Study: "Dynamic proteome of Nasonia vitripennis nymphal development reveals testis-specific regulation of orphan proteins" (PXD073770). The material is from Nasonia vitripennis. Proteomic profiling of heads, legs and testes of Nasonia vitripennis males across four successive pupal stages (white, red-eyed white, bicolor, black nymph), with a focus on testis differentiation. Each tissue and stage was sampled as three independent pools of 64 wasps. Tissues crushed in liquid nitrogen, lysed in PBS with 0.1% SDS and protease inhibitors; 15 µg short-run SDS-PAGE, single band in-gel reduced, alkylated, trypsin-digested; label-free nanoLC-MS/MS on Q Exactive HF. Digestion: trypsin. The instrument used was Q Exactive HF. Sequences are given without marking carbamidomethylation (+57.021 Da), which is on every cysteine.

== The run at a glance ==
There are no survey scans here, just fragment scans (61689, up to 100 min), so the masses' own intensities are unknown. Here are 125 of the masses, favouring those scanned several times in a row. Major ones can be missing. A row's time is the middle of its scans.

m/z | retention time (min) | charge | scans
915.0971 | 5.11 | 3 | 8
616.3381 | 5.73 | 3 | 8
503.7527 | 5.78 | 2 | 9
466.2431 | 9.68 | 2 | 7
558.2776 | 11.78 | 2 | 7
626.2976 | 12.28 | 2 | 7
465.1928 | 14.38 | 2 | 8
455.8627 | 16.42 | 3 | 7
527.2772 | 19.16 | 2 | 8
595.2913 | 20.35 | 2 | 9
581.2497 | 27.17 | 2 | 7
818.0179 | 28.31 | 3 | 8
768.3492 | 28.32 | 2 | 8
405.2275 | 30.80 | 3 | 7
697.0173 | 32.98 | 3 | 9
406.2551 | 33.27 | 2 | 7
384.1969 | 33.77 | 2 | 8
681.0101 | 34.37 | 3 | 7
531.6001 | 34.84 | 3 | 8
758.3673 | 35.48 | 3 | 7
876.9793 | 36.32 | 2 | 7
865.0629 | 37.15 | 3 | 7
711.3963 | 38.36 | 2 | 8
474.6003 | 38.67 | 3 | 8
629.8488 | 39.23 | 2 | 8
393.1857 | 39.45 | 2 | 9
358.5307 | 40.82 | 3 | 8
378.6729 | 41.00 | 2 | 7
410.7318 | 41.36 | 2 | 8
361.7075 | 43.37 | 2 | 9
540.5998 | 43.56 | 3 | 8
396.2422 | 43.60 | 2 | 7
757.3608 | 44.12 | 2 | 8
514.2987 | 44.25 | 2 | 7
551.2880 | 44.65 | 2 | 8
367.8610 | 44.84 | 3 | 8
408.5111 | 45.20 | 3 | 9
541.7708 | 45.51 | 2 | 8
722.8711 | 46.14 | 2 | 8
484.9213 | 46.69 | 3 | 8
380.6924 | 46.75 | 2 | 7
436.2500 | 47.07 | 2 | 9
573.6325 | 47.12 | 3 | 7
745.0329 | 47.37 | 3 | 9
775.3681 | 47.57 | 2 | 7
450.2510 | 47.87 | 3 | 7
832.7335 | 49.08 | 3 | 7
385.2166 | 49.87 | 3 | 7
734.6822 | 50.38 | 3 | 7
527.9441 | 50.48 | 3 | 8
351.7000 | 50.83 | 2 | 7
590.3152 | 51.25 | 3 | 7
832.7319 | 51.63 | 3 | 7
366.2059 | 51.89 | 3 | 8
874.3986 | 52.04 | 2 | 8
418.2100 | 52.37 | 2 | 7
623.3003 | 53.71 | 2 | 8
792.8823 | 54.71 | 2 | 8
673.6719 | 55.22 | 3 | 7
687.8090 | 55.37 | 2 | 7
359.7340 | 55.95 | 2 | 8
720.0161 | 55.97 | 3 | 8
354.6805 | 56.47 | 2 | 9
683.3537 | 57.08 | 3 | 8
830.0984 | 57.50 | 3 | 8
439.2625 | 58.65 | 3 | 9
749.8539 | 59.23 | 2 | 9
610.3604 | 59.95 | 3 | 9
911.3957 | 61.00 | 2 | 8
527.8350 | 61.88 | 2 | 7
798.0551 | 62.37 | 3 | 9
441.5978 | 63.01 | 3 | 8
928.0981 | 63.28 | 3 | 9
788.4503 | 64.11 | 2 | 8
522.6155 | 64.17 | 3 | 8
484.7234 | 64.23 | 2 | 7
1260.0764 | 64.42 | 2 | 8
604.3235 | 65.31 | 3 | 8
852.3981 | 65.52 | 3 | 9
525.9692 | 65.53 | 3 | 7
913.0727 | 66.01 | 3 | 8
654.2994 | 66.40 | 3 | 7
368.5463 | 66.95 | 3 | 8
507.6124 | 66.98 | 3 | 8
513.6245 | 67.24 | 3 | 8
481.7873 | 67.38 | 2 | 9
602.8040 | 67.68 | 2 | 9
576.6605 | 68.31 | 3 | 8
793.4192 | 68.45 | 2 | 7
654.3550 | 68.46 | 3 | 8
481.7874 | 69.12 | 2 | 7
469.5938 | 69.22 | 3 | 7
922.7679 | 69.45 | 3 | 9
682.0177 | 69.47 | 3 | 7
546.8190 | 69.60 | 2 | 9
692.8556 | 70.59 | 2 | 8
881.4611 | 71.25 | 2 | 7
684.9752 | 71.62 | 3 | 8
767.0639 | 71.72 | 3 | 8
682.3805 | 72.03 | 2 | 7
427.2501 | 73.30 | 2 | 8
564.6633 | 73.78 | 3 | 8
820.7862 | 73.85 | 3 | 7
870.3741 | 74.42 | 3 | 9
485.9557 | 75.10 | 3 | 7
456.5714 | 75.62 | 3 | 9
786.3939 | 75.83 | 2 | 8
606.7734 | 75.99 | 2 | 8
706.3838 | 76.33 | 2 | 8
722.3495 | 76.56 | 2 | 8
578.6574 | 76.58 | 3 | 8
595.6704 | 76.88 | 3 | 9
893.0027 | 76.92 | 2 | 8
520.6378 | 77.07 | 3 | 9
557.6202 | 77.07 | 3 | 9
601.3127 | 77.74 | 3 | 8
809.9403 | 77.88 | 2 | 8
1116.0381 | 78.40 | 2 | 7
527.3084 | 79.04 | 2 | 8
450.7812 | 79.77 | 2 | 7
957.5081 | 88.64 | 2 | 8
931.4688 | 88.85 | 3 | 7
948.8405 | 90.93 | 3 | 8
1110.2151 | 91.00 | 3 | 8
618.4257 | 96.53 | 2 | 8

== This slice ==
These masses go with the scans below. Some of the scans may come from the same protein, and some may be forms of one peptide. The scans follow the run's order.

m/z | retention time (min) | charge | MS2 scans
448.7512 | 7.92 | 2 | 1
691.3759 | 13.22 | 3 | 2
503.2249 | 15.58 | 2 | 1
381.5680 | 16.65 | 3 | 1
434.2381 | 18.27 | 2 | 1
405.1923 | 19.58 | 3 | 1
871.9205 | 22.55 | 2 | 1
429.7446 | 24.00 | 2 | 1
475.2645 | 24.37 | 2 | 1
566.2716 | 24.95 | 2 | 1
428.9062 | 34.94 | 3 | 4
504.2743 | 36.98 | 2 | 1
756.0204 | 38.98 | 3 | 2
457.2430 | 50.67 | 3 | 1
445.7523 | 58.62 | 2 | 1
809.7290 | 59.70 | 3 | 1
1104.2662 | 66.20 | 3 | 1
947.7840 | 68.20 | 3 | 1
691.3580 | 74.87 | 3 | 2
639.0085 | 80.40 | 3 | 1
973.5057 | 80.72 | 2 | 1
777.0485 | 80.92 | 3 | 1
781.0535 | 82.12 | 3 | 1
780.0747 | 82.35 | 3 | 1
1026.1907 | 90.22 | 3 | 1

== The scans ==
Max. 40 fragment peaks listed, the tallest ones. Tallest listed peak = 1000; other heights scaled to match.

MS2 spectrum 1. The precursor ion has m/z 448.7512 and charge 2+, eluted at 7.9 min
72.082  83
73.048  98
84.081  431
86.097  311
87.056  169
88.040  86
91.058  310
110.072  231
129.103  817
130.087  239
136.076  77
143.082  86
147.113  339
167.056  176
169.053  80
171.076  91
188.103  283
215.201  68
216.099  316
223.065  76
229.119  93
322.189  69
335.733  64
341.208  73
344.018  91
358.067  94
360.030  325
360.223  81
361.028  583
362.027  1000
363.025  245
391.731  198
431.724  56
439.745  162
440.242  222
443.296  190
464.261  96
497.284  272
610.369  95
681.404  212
Assigned peaks:
* 129.103 = y1-H2O+
* 84.081 = imm K-NH3
* 147.113 = y1+
* 216.099 = b2+
* 86.097 = imm L/I
* 188.103 = a2+
* 497.284 = y5+
* 130.087 = y1-NH3+
* 110.072 = imm H
* 440.242 = p-NH3++
* 681.404 = y7+
* 391.731 = y8++
* 87.056 = a1+
* 439.745 = p-H2O++
* 610.369 = y6+
* 360.223 = y4+
* 341.208 = y7++
* 322.189 = internal ALH
Interpretation: NTALHAAAK
ID confidence: 0.99
Protein: Ankyrin repeat and FYVE domain-containing protein 1 (100119128, A0A7M7IPU0)

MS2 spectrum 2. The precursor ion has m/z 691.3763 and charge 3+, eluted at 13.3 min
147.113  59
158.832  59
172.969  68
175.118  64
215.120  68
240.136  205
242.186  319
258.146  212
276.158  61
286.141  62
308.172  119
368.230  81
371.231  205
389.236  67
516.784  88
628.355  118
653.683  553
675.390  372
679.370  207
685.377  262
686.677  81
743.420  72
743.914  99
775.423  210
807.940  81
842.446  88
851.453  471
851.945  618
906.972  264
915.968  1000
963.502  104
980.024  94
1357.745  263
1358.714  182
Assigned peaks: no assignments
Interpretation: unknown

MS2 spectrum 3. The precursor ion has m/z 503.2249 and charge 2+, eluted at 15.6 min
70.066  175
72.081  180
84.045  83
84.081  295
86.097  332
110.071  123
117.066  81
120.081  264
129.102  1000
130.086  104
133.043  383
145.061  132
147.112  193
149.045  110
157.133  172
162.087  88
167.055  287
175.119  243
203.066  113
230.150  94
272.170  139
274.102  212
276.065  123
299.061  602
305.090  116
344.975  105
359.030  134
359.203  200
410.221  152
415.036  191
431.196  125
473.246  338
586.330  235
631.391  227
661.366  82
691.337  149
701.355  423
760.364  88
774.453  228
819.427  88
Assigned peaks:
* 701.355 = y6+
* 133.043 = imm C(cam)
* 473.246 = y4+
* 86.097 = imm L/I
* 175.119 = y1+
* 586.330 = y5+
* 359.203 = y3+
* 70.066 = imm P
* 272.170 = y2+
* 145.061 = b2+
* 431.196 = y7++
* 305.090 = b3+
* 117.066 = a2+
Interpretation: SGCDLNSPR
ID confidence: 0.99
Protein: Ankyrin repeat and FYVE domain-containing protein 1 (100119128, A0A7M7IPU0)

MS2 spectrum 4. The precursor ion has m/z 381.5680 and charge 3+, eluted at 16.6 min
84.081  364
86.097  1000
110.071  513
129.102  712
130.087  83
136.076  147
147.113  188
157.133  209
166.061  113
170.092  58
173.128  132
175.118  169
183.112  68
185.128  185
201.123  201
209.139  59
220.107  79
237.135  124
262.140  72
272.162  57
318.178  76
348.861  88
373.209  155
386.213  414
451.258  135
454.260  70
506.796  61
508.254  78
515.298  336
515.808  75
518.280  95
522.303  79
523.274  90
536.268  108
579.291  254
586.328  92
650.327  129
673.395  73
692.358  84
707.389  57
Assigned peaks:
* 86.097 = imm L/I
* 129.102 = y1-H2O+
* 84.081 = imm K-NH3
* 515.298 = y9++
* 147.113 = y1+
* 451.258 = y8++
* 130.087 = y1-NH3+
* 318.178 = y3+
* 673.395 = y6+
* 506.796 = y9-NH3++
Interpretation: LKDLNLKGNK
ID confidence: 0.99
Protein: B3/B4 tRNA-binding domain-containing protein (100122893, A0A7M7G709)

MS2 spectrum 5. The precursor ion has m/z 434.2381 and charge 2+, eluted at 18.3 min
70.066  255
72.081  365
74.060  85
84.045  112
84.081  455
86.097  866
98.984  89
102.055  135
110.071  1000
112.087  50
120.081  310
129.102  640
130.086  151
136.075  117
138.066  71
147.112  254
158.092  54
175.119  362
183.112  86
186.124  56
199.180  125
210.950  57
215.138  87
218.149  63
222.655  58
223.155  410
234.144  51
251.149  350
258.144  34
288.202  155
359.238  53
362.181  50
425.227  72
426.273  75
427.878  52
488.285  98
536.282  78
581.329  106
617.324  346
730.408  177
Assigned peaks:
* 110.071 = imm H
* 86.097 = imm L/I
* 223.155 = a2+
* 175.119 = y1+
* 251.149 = b2+
* 617.324 = y5+
* 730.408 = y6+
* 288.202 = y2+
* 102.055 = imm E
* 84.045 = imm E-H2O
* 488.285 = y4+
* 425.227 = p-H2O++
* 158.092 = y1-NH3+
* 359.238 = y3+
* 112.087 = imm R-NH3
* 362.181 = b3-H2O+
Interpretation: HLEEALR
ID confidence: 0.99
Protein: Acyl-coenzyme A oxidase (A0A7M7H713)

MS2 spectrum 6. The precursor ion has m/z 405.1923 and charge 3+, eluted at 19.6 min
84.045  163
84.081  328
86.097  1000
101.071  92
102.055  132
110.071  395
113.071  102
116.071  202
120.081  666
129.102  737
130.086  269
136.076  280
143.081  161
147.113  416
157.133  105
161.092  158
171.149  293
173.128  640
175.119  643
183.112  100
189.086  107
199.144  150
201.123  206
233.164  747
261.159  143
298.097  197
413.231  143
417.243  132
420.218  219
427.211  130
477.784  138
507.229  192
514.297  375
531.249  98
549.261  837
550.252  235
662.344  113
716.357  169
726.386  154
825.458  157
Assigned peaks:
* 86.097 = imm L/I
* 175.119 = y1+
* 173.128 = a2+
* 110.071 = imm H
* 514.297 = y4+
* 201.123 = b2+
* 507.229 = y8++
* 716.357 = y6+
* 84.045 = imm E-H2O
* 102.055 = imm E
* 417.243 = y3+
* 427.211 = y7++
* 183.112 = b2-H2O+
Interpretation: TVCHSDPLER
ID confidence: 0.99
Protein: Ecdysoneless (100113954, A0A7M7G4X1)

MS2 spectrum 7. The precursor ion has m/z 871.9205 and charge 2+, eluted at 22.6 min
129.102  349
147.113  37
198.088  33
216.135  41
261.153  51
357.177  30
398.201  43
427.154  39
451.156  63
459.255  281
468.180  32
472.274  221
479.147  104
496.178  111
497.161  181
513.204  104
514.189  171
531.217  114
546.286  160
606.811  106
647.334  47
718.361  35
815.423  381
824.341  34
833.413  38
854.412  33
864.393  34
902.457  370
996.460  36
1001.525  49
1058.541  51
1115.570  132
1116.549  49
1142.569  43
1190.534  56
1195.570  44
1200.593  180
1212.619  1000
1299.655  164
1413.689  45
Assigned peaks:
* 1212.619 = y14+
* 815.423 = y9+
* 902.457 = y10+
* 129.102 = y1-H2O+
* 459.255 = y5+
* 514.189 = b6-NH3+
* 1299.655 = y15+
* 546.286 = y6+
* 1115.570 = y13+
* 531.217 = b6+
* 606.811 = y14++
* 513.204 = b6-H2O+
* 261.153 = y3+
* 1058.541 = y12+
* 1001.525 = y11+
* 647.334 = y7+
* 1413.689 = y16+
* 398.201 = internal PGGVS
* 427.154 = b5-NH3+
* 147.113 = y1+
* 718.361 = y8+
* 824.341 = b10-NH3+
* 198.088 = b3-H2O+
* 357.177 = internal SPAT
Interpretation: GSANNSPGGVSPATSPTGGK
ID confidence: 0.99
Protein: EndoU domain-containing protein (A0A7M7G8R8)

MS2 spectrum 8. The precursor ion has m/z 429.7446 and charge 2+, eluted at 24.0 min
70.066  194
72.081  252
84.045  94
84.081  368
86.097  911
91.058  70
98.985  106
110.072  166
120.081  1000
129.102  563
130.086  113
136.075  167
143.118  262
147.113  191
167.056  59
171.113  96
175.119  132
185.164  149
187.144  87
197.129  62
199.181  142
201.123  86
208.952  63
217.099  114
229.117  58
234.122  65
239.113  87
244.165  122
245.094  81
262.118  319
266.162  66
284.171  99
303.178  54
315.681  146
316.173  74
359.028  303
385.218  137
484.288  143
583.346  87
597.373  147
Assigned peaks:
* 120.081 = imm F
* 86.097 = imm L/I
* 129.102 = y1-H2O+
* 84.081 = imm K-NH3
* 262.118 = b2+
* 72.081 = imm V
* 147.113 = y1+
* 110.072 = imm H
* 597.373 = y5+
* 484.288 = y4+
* 385.218 = y3+
* 130.086 = y1-NH3+
* 284.171 = y2+
* 239.113 = internal TH
* 201.123 = internal VT
* 245.094 = b2-NH3+
* 266.162 = y2-H2O+
* 234.122 = a2+
Interpretation: FNIVTHK
ID confidence: 0.99
Protein: EndoU domain-containing protein (A0A7M7G8R8)

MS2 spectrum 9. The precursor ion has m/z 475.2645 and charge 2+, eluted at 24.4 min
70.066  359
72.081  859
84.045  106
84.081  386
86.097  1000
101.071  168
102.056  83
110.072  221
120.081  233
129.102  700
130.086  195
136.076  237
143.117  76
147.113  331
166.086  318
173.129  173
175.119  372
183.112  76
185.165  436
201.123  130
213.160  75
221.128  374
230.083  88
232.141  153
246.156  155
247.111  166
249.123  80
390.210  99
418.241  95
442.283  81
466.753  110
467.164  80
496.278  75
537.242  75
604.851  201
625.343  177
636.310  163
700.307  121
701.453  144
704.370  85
Assigned peaks:
* 86.097 = imm L/I
* 175.119 = y1+
* 70.066 = imm P
* 110.072 = imm H
* 625.343 = y5+
* 246.156 = y2+
* 466.753 = p-NH3++
* 84.045 = imm E-H2O
* 418.241 = y7++
* 704.370 = b6+
* 102.056 = imm E
Interpretation: NPLHELAR
ID confidence: 0.99
Protein: Ankyrin repeat and FYVE domain-containing protein 1 (100119128, A0A7M7IPU0)

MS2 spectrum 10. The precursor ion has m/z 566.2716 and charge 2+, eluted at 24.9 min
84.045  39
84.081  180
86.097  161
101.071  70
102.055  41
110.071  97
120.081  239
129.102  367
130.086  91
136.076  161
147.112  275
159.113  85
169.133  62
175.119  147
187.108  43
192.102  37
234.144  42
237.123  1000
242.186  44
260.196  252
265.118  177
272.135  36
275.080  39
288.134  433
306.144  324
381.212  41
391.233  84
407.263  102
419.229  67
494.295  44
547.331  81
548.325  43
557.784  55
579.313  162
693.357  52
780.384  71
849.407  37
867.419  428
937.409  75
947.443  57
Assigned peaks:
* 237.123 = a2+
* 867.419 = y8+
* 129.102 = y1-H2O+
* 147.112 = y1+
* 120.081 = imm F
* 84.081 = imm K-NH3
* 265.118 = b2+
* 579.313 = y5+
* 136.076 = imm Y
* 130.086 = y1-NH3+
* 780.384 = y7+
* 693.357 = y6+
* 234.144 = y2+
* 381.212 = y3+
* 849.407 = y8-H2O+
Interpretation: TYSSNPTFSK
ID confidence: 0.99
Protein: EndoU domain-containing protein (A0A7M7G8R8)

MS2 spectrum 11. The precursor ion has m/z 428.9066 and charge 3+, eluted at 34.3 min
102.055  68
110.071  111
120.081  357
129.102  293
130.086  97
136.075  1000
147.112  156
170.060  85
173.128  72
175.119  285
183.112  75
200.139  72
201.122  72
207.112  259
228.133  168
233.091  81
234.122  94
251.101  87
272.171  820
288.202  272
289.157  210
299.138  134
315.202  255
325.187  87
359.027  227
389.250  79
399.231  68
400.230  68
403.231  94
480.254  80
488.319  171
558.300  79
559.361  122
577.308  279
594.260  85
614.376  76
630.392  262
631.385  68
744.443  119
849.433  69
Assigned peaks:
* 129.102 = y1-H2O+
* 577.308 = y10-H2O++
* 315.202 = y3+
* 147.112 = y1+
* 130.086 = y1-NH3+
* 200.139 = y2-H2O+
* 201.122 = y2-NH3+
* 102.055 = imm E
* 399.231 = b3+
Interpretation: IREPETMLPAK
ID confidence: 0.90
Protein: Acyl-coenzyme A oxidase (A0A7M7H713)

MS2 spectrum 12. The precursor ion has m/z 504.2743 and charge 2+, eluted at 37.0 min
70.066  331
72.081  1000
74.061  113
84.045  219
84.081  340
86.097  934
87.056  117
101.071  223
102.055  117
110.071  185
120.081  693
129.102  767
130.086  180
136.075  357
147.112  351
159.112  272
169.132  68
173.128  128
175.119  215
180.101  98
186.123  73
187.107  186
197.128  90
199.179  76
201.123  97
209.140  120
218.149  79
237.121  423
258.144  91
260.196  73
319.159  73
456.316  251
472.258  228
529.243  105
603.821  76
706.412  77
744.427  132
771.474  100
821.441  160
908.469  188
Assigned peaks:
* 72.081 = imm V
* 86.097 = imm L/I
* 129.102 = y1-H2O+
* 136.075 = imm Y
* 147.112 = y1+
* 84.081 = imm K-NH3
* 70.066 = imm P
* 159.112 = a2+
* 456.316 = y4+
* 908.469 = y8+
* 187.107 = b2+
* 130.086 = y1-NH3+
* 821.441 = y7+
* 197.128 = internal PV
* 706.412 = y6+
* 260.196 = y2+
* 169.132 = internal PV-CO
Interpretation: VSDSYPVIK
ID confidence: 0.99
Protein: B3/B4 tRNA-binding domain-containing protein (100122893, A0A7M7G709)

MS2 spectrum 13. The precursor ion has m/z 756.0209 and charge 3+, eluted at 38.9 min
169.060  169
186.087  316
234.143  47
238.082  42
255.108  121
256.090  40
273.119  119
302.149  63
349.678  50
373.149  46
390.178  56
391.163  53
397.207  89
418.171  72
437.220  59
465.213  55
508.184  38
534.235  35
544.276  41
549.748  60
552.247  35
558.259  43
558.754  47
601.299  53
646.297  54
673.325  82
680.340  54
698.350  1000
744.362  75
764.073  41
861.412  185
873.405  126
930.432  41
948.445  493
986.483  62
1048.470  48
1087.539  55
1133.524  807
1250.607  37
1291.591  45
Assigned peaks:
* 1133.524 = p++
* 948.445 = y8-H2O+
* 646.297 = y11++
* 1048.470 = y18++
* 1291.591 = y11+
Interpretation: AVSEQVSHHPPMVAQFCEGR
ID confidence: 0.60
Protein: PH domain-containing protein (A0A7M7H6B3), if the peptide is right

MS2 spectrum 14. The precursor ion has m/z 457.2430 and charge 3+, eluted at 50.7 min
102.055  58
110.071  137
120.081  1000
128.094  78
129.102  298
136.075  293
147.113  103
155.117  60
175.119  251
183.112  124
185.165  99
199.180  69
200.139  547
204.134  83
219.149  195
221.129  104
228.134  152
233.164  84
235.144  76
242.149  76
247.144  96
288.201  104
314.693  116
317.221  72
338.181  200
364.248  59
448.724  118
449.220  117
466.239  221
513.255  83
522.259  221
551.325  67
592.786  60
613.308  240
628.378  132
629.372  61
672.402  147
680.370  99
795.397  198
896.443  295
Assigned peaks:
* 120.081 = imm F
* 200.139 = a2+
* 896.443 = y7+
* 175.119 = y1+
* 522.259 = y8++
* 795.397 = y6+
* 219.149 = internal VF-CO
* 228.134 = b2+
* 448.724 = y7++
* 680.370 = y5+
* 247.144 = internal VF
* 513.255 = y8-H2O++
* 551.325 = y4+
* 102.055 = imm E
Interpretation: NLVFTDETFKR
ID confidence: 0.99
Protein: B3/B4 tRNA-binding domain-containing protein (100122893, A0A7M7G709)

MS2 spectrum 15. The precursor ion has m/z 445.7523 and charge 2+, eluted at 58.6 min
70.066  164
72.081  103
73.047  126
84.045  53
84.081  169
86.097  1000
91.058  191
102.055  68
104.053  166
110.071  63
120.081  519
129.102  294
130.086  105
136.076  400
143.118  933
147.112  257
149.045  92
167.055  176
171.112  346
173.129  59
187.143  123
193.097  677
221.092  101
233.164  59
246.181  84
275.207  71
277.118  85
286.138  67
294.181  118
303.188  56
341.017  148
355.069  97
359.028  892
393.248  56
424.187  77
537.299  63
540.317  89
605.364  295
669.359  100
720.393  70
Assigned peaks:
* 86.097 = imm L/I
* 143.118 = a2+
* 120.081 = imm F
* 171.112 = b2+
* 605.364 = y5+
* 129.102 = y1-H2O+
* 147.112 = y1+
* 84.081 = imm K-NH3
* 70.066 = imm P
* 294.181 = y2+
* 130.086 = y1-NH3+
* 720.393 = y6+
* 286.138 = b3+
* 303.188 = y5++
Interpretation: GLDPTLFK
ID confidence: 0.99
Protein: B3/B4 tRNA-binding domain-containing protein (100122893, A0A7M7G709)

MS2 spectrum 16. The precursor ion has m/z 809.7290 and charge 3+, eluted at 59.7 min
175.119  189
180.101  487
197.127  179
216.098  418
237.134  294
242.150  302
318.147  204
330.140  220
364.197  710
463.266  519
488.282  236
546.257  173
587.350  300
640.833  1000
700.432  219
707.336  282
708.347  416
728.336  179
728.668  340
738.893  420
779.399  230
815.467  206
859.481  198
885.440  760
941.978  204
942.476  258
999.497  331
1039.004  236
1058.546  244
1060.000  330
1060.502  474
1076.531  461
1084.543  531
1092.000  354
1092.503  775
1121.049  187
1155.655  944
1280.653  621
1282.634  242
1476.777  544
Assigned peaks:
* 1060.502 = b19-NH3++
* 1076.531 = b10+
* 587.350 = y5+
* 1058.546 = y9+
* 1039.004 = y18++
* 488.282 = y4+
* 700.432 = y6+
* 815.467 = y7+
Interpretation: SVYPSRTDAVYEDQDIVVVRD at M+1
ID confidence: 0.90
Protein: B3/B4 tRNA-binding domain-containing protein (100122893, A0A7M7G709)

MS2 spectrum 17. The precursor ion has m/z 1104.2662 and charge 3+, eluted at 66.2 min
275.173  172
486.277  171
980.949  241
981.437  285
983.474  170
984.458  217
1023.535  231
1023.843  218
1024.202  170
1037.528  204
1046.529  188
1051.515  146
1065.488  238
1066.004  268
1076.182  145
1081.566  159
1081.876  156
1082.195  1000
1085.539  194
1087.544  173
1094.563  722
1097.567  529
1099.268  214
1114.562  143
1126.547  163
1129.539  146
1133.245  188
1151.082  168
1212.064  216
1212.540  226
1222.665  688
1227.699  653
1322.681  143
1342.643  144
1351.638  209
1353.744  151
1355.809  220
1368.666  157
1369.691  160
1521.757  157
Assigned peaks:
* 1227.699 = y11+
* 1097.567 = p-NH3+++
* 1355.809 = y12+
* 1351.638 = b13-NH3+
* 275.173 = y2+
* 1368.666 = b13+
Interpretation: QTTGQSPKDEAPQPLFQVKPEALQISTIQK at M+3
ID confidence: 0.50
Alternatives: QTTGQSPKDEAPQPLFQ[Deamidated]VKPEALQISTIQK at M+2 - 0.05; QTTGQSPKDEAPQ[Deamidated]PLFQVKPEALQISTIQK at M+2 - 0.05
Protein: EndoU domain-containing protein (A0A7M7G8R8), if the peptide is right

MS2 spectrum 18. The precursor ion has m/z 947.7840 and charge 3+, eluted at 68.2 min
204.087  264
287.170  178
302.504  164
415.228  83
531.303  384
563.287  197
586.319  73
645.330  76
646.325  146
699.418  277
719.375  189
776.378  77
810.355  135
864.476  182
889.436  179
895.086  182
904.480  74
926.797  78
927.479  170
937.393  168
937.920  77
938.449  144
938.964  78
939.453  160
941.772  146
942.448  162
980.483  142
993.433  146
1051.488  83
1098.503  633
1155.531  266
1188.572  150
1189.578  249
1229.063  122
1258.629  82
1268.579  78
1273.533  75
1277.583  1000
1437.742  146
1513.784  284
Assigned peaks:
* 1277.583 = y21++
* 1098.503 = y18++
* 531.303 = y4+
* 1155.531 = b20++
* 287.170 = b3+
* 993.433 = y16++
* 646.325 = y5+
* 941.772 = p-NH3+++
* 1229.063 = y20++
* 1268.579 = y21-H2O++
* 645.330 = b6+
Interpretation: TGKPFNPLLGETYECDRTDDLGWR at M+1
ID confidence: 0.90
Protein: PH domain-containing protein (A0A7M7H6B3)

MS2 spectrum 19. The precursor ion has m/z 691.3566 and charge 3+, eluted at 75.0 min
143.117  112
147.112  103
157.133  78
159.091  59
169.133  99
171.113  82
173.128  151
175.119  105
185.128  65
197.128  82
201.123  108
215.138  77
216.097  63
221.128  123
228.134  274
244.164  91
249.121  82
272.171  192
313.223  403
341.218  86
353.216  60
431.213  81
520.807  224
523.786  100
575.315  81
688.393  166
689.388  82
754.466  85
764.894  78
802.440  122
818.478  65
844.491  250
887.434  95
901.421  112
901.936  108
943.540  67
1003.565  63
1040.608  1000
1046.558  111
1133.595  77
Assigned peaks:
* 147.112 = y1+
* 764.894 = y12++
* 818.478 = y6+
* 159.091 = imm W
Interpretation: SASQGLPYSAYEPLWFKK
ID confidence: 0.60
Protein: PH domain-containing protein (A0A7M7H6B3), if the peptide is right

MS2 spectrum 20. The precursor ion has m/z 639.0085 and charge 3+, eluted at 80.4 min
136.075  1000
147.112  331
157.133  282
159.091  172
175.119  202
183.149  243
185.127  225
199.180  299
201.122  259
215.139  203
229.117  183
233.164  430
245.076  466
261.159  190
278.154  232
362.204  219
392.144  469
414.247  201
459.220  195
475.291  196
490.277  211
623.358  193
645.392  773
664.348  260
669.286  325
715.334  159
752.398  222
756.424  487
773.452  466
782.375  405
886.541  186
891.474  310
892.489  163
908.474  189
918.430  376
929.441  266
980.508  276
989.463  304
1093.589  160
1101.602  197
Assigned peaks:
* 136.075 = imm Y
* 147.112 = y1+
* 891.474 = y7+
* 664.348 = y5+
* 278.154 = y2+
* 1101.602 = y9+
* 908.474 = y15++
* 159.091 = imm W
Interpretation: VPDKPNYPLNLWSIMK
ID confidence: 0.90
Protein: PH domain-containing protein (A0A7M7H6B3)

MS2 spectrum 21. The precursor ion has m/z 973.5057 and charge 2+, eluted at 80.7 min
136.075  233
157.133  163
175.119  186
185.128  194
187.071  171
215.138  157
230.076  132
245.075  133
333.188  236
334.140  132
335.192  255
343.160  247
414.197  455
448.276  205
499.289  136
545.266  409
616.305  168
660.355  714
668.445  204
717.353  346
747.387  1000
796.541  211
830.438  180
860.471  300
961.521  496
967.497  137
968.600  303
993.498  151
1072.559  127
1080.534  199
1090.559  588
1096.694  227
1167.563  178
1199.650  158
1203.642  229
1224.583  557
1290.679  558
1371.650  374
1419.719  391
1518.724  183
Assigned peaks:
* 747.387 = y7+
* 660.355 = y6+
* 1090.559 = y10+
* 1290.679 = y12+
* 961.521 = y9+
* 414.197 = b4+
* 1419.719 = y13+
* 860.471 = y8+
* 335.192 = y3+
* 343.160 = internal LND
* 1203.642 = y11+
* 448.276 = y4+
* 185.128 = b2+
* 157.133 = a2+
* 215.138 = internal TI
* 230.076 = internal ND
* 1072.559 = y10-H2O+
Interpretation: ALNDLESLETISPDLSTK
ID confidence: 0.99
Protein: PH domain-containing protein (A0A7M7H6B3)
Probable co-eluting peptide: ELGEFFGSSYITAPDGTR, 2+, precursor 973.96. Ions: y1+ 175.119, y3+ 333.188, y5+ 545.266, y6+ 616.305, y7+ 717.353, y8+ 830.438, y9+ 993.498, y10+ 1080.534, y11+ 1167.563, y12+ 1224.583, y13+ 1371.650, y14+ 1518.724

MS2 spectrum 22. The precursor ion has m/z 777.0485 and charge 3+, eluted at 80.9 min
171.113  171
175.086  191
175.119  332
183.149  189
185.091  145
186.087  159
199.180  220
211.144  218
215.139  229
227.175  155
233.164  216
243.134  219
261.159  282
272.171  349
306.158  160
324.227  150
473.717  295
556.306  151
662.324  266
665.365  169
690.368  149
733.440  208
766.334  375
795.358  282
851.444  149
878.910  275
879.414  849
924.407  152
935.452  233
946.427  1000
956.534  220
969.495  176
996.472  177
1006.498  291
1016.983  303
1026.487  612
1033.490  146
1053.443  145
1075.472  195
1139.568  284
Assigned peaks:
* 946.427 = y8+
* 879.414 = b8+
* 1026.487 = b9+
* 766.334 = b7+
* 473.717 = y8++
* 1139.568 = b10+
* 261.159 = internal LF
* 215.139 = a2+
* 199.180 = internal LL-CO
* 243.134 = b2+
* 233.164 = internal LF-CO
* 1075.472 = y9+
* 227.175 = internal LL
* 556.306 = y5-H2O+
Interpretation: ELHEDAALFLLEPCDADQIK at M+2
ID confidence: 0.90
Protein: Ankyrin repeat and FYVE domain-containing protein 1 (100119128, A0A7M7IPU0)

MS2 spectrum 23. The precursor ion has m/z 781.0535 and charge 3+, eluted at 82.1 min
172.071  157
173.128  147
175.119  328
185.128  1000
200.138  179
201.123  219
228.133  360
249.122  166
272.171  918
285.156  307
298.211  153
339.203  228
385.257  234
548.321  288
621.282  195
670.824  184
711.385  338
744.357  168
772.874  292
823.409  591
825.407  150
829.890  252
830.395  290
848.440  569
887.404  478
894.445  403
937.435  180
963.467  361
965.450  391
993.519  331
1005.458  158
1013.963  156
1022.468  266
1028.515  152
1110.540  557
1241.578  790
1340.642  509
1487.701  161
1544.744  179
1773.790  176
Assigned peaks:
* 185.128 = b2+
* 272.171 = y2+
* 1241.578 = y9+
* 848.440 = y6+
* 1110.540 = y8+
* 1340.642 = y10+
* 887.404 = y14++
* 965.450 = y16++
* 963.467 = y7+
* 228.133 = internal LN
* 711.385 = y5+
* 175.119 = y1+
* 285.156 = internal LNG
* 772.874 = y12++
* 830.395 = y13++ 13C
* 548.321 = y4+
* 1022.468 = y17++
* 829.890 = y13++
* 385.257 = y3+
* 621.282 = y9++
* 670.824 = y10++
* 200.138 = internal LN-CO
* 1544.744 = y12+
* 1773.790 = y14+
* 744.357 = y11++
* 1487.701 = y11+
* 172.071 = internal NG
* 1013.963 = y17-NH3++
* 298.211 = b3+
Interpretation: IALNGVDNGFVMFDHYYIPR
ID confidence: 0.99
Protein: Acyl-coenzyme A oxidase (A0A7M7H713)

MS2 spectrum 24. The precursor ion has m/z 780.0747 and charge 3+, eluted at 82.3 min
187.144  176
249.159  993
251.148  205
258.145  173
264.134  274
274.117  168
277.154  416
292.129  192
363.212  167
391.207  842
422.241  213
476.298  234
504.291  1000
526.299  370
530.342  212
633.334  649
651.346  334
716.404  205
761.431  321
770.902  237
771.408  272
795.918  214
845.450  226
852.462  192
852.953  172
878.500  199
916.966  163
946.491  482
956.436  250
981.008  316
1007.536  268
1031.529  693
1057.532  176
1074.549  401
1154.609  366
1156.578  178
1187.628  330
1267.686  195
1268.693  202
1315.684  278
Assigned peaks:
* 249.159 = a2+
* 1031.529 = y18++
* 946.491 = y8+
* 277.154 = b2+
* 1074.549 = y9+
* 1187.628 = y10+
* 981.008 = y17++
* 1315.684 = y11+
* 845.450 = y7+
* 795.918 = y13++
* 530.342 = y4+
* 716.404 = y6+
* 852.462 = y14++
* 1057.532 = y9-NH3+
* 916.966 = y15++
Interpretation: IYTGAELFQQLQTEADNLRK
ID confidence: 0.99
Protein: B3/B4 tRNA-binding domain-containing protein (100122893, A0A7M7G709)

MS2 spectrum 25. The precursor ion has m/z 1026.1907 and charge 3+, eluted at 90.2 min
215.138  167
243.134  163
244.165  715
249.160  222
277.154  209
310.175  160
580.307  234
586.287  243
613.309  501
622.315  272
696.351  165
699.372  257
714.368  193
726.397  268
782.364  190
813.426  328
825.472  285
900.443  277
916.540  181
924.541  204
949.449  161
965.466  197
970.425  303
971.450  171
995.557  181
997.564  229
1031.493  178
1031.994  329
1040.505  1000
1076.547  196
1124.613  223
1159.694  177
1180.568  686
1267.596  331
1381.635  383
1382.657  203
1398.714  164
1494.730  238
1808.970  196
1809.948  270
Assigned peaks:
* 1040.505 = y19++
* 1180.568 = y11+
* 1381.635 = y13+
* 1267.596 = y12+
* 1031.994 = y19-NH3++
* 813.426 = b8+
* 970.425 = y9+
* 1809.948 = b17+
* 699.372 = internal PPDYIL
* 586.287 = internal PPDYI
* 1494.730 = y14+
* 580.307 = y5+
* 997.564 = b10+
* 249.160 = internal YI-CO
* 277.154 = internal YI
* 714.368 = b7+
* 782.364 = y7+
* 1031.493 = y19-H2O++
* 696.351 = b7-H2O+
* 310.175 = y2+
Interpretation: EAVSLVDVLAPPDYILNSPLGMSDGNVYK
ID confidence: 0.90
Protein: Acyl-coenzyme A oxidase (A0A7M7H713)

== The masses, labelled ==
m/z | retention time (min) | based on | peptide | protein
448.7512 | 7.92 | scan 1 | NTALHAAAK | Ankyrin repeat and FYVE domain-containing protein 1 (A0A7M7IPU0)
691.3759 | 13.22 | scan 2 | unassigned | -
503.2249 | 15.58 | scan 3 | SGCDLNSPR | Ankyrin repeat and FYVE domain-containing protein 1 (A0A7M7IPU0)
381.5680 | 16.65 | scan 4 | LKDLNLKGNK | B3/B4 tRNA-binding domain-containing protein (A0A7M7G709)
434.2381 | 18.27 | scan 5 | HLEEALR | Acyl-coenzyme A oxidase (A0A7M7H713)
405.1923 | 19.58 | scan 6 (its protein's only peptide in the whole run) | TVCHSDPLER | Ecdysoneless (A0A7M7G4X1) (rests on one peptide)
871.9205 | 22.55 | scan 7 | GSANNSPGGVSPATSPTGGK | EndoU domain-containing protein (A0A7M7G8R8)
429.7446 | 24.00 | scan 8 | FNIVTHK | EndoU domain-containing protein (A0A7M7G8R8)
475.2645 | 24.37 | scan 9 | NPLHELAR | Ankyrin repeat and FYVE domain-containing protein 1 (A0A7M7IPU0)
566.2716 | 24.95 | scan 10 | TYSSNPTFSK | EndoU domain-containing protein (A0A7M7G8R8)
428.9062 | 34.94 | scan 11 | IREPETMLPAK | Acyl-coenzyme A oxidase (A0A7M7H713)
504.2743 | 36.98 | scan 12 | VSDSYPVIK | B3/B4 tRNA-binding domain-containing protein (A0A7M7G709)
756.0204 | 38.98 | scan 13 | AVSEQVSHHPPMVAQFCEGR (uncertain) | PH domain-containing protein (A0A7M7H6B3), if the peptide is right
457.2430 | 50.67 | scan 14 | NLVFTDETFKR | B3/B4 tRNA-binding domain-containing protein (A0A7M7G709)
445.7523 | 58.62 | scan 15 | GLDPTLFK | B3/B4 tRNA-binding domain-containing protein (A0A7M7G709)
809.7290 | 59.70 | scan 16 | SVYPSRTDAVYEDQDIVVVRD at M+1 | B3/B4 tRNA-binding domain-containing protein (A0A7M7G709)
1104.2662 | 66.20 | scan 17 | QTTGQSPKDEAPQPLFQVKPEALQISTIQK at M+3 (only a guess) | EndoU domain-containing protein (A0A7M7G8R8), if the peptide is right
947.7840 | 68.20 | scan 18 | TGKPFNPLLGETYECDRTDDLGWR at M+1 | PH domain-containing protein (A0A7M7H6B3)
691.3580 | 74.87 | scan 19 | SASQGLPYSAYEPLWFKK (uncertain) | PH domain-containing protein (A0A7M7H6B3), if the peptide is right
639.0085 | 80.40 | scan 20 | VPDKPNYPLNLWSIMK | PH domain-containing protein (A0A7M7H6B3)
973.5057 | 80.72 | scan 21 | ALNDLESLETISPDLSTK | PH domain-containing protein (A0A7M7H6B3)
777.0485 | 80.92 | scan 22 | ELHEDAALFLLEPCDADQIK at M+2 | Ankyrin repeat and FYVE domain-containing protein 1 (A0A7M7IPU0)
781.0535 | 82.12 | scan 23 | IALNGVDNGFVMFDHYYIPR | Acyl-coenzyme A oxidase (A0A7M7H713)
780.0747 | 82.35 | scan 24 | IYTGAELFQQLQTEADNLRK | B3/B4 tRNA-binding domain-containing protein (A0A7M7G709)
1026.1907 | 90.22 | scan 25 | EAVSLVDVLAPPDYILNSPLGMSDGNVYK | Acyl-coenzyme A oxidase (A0A7M7H713)

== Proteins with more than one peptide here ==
- Scans 1, 3, 9 and 22: 4 peptides of Ankyrin repeat and FYVE domain-containing protein 1 (100119128, A0A7M7IPU0). These scans cover residues 438-457, 708-716, 901-909 and 969-976 of its 1129 residues.
- Scans 4, 12, 14, 15, 16 and 24: 6 peptides of B3/B4 tRNA-binding domain-containing protein (100122893, A0A7M7G709). These scans cover residues 34-41, 206-215, 286-294, 313-323, 377-396 and 509-529 of its 529 residues.
- Scans 5, 11, 23 and 25: 4 peptides of Acyl-coenzyme A oxidase (A0A7M7H713). These scans cover residues 230-240, 251-270 and 636-671 of its 691 residues.
- Scans 7, 8 and 10: 3 peptides of EndoU domain-containing protein (A0A7M7G8R8). These scans cover residues 272-291, 371-380 and 627-633 of its 649 residues. Scan 17 may belong here too.
- Scans 18, 20 and 21: 3 peptides of PH domain-containing protein (A0A7M7H6B3). These scans cover residues 181-198, 429-444 and 511-534 of its 821 residues. Scans 13 and 19 may belong here too.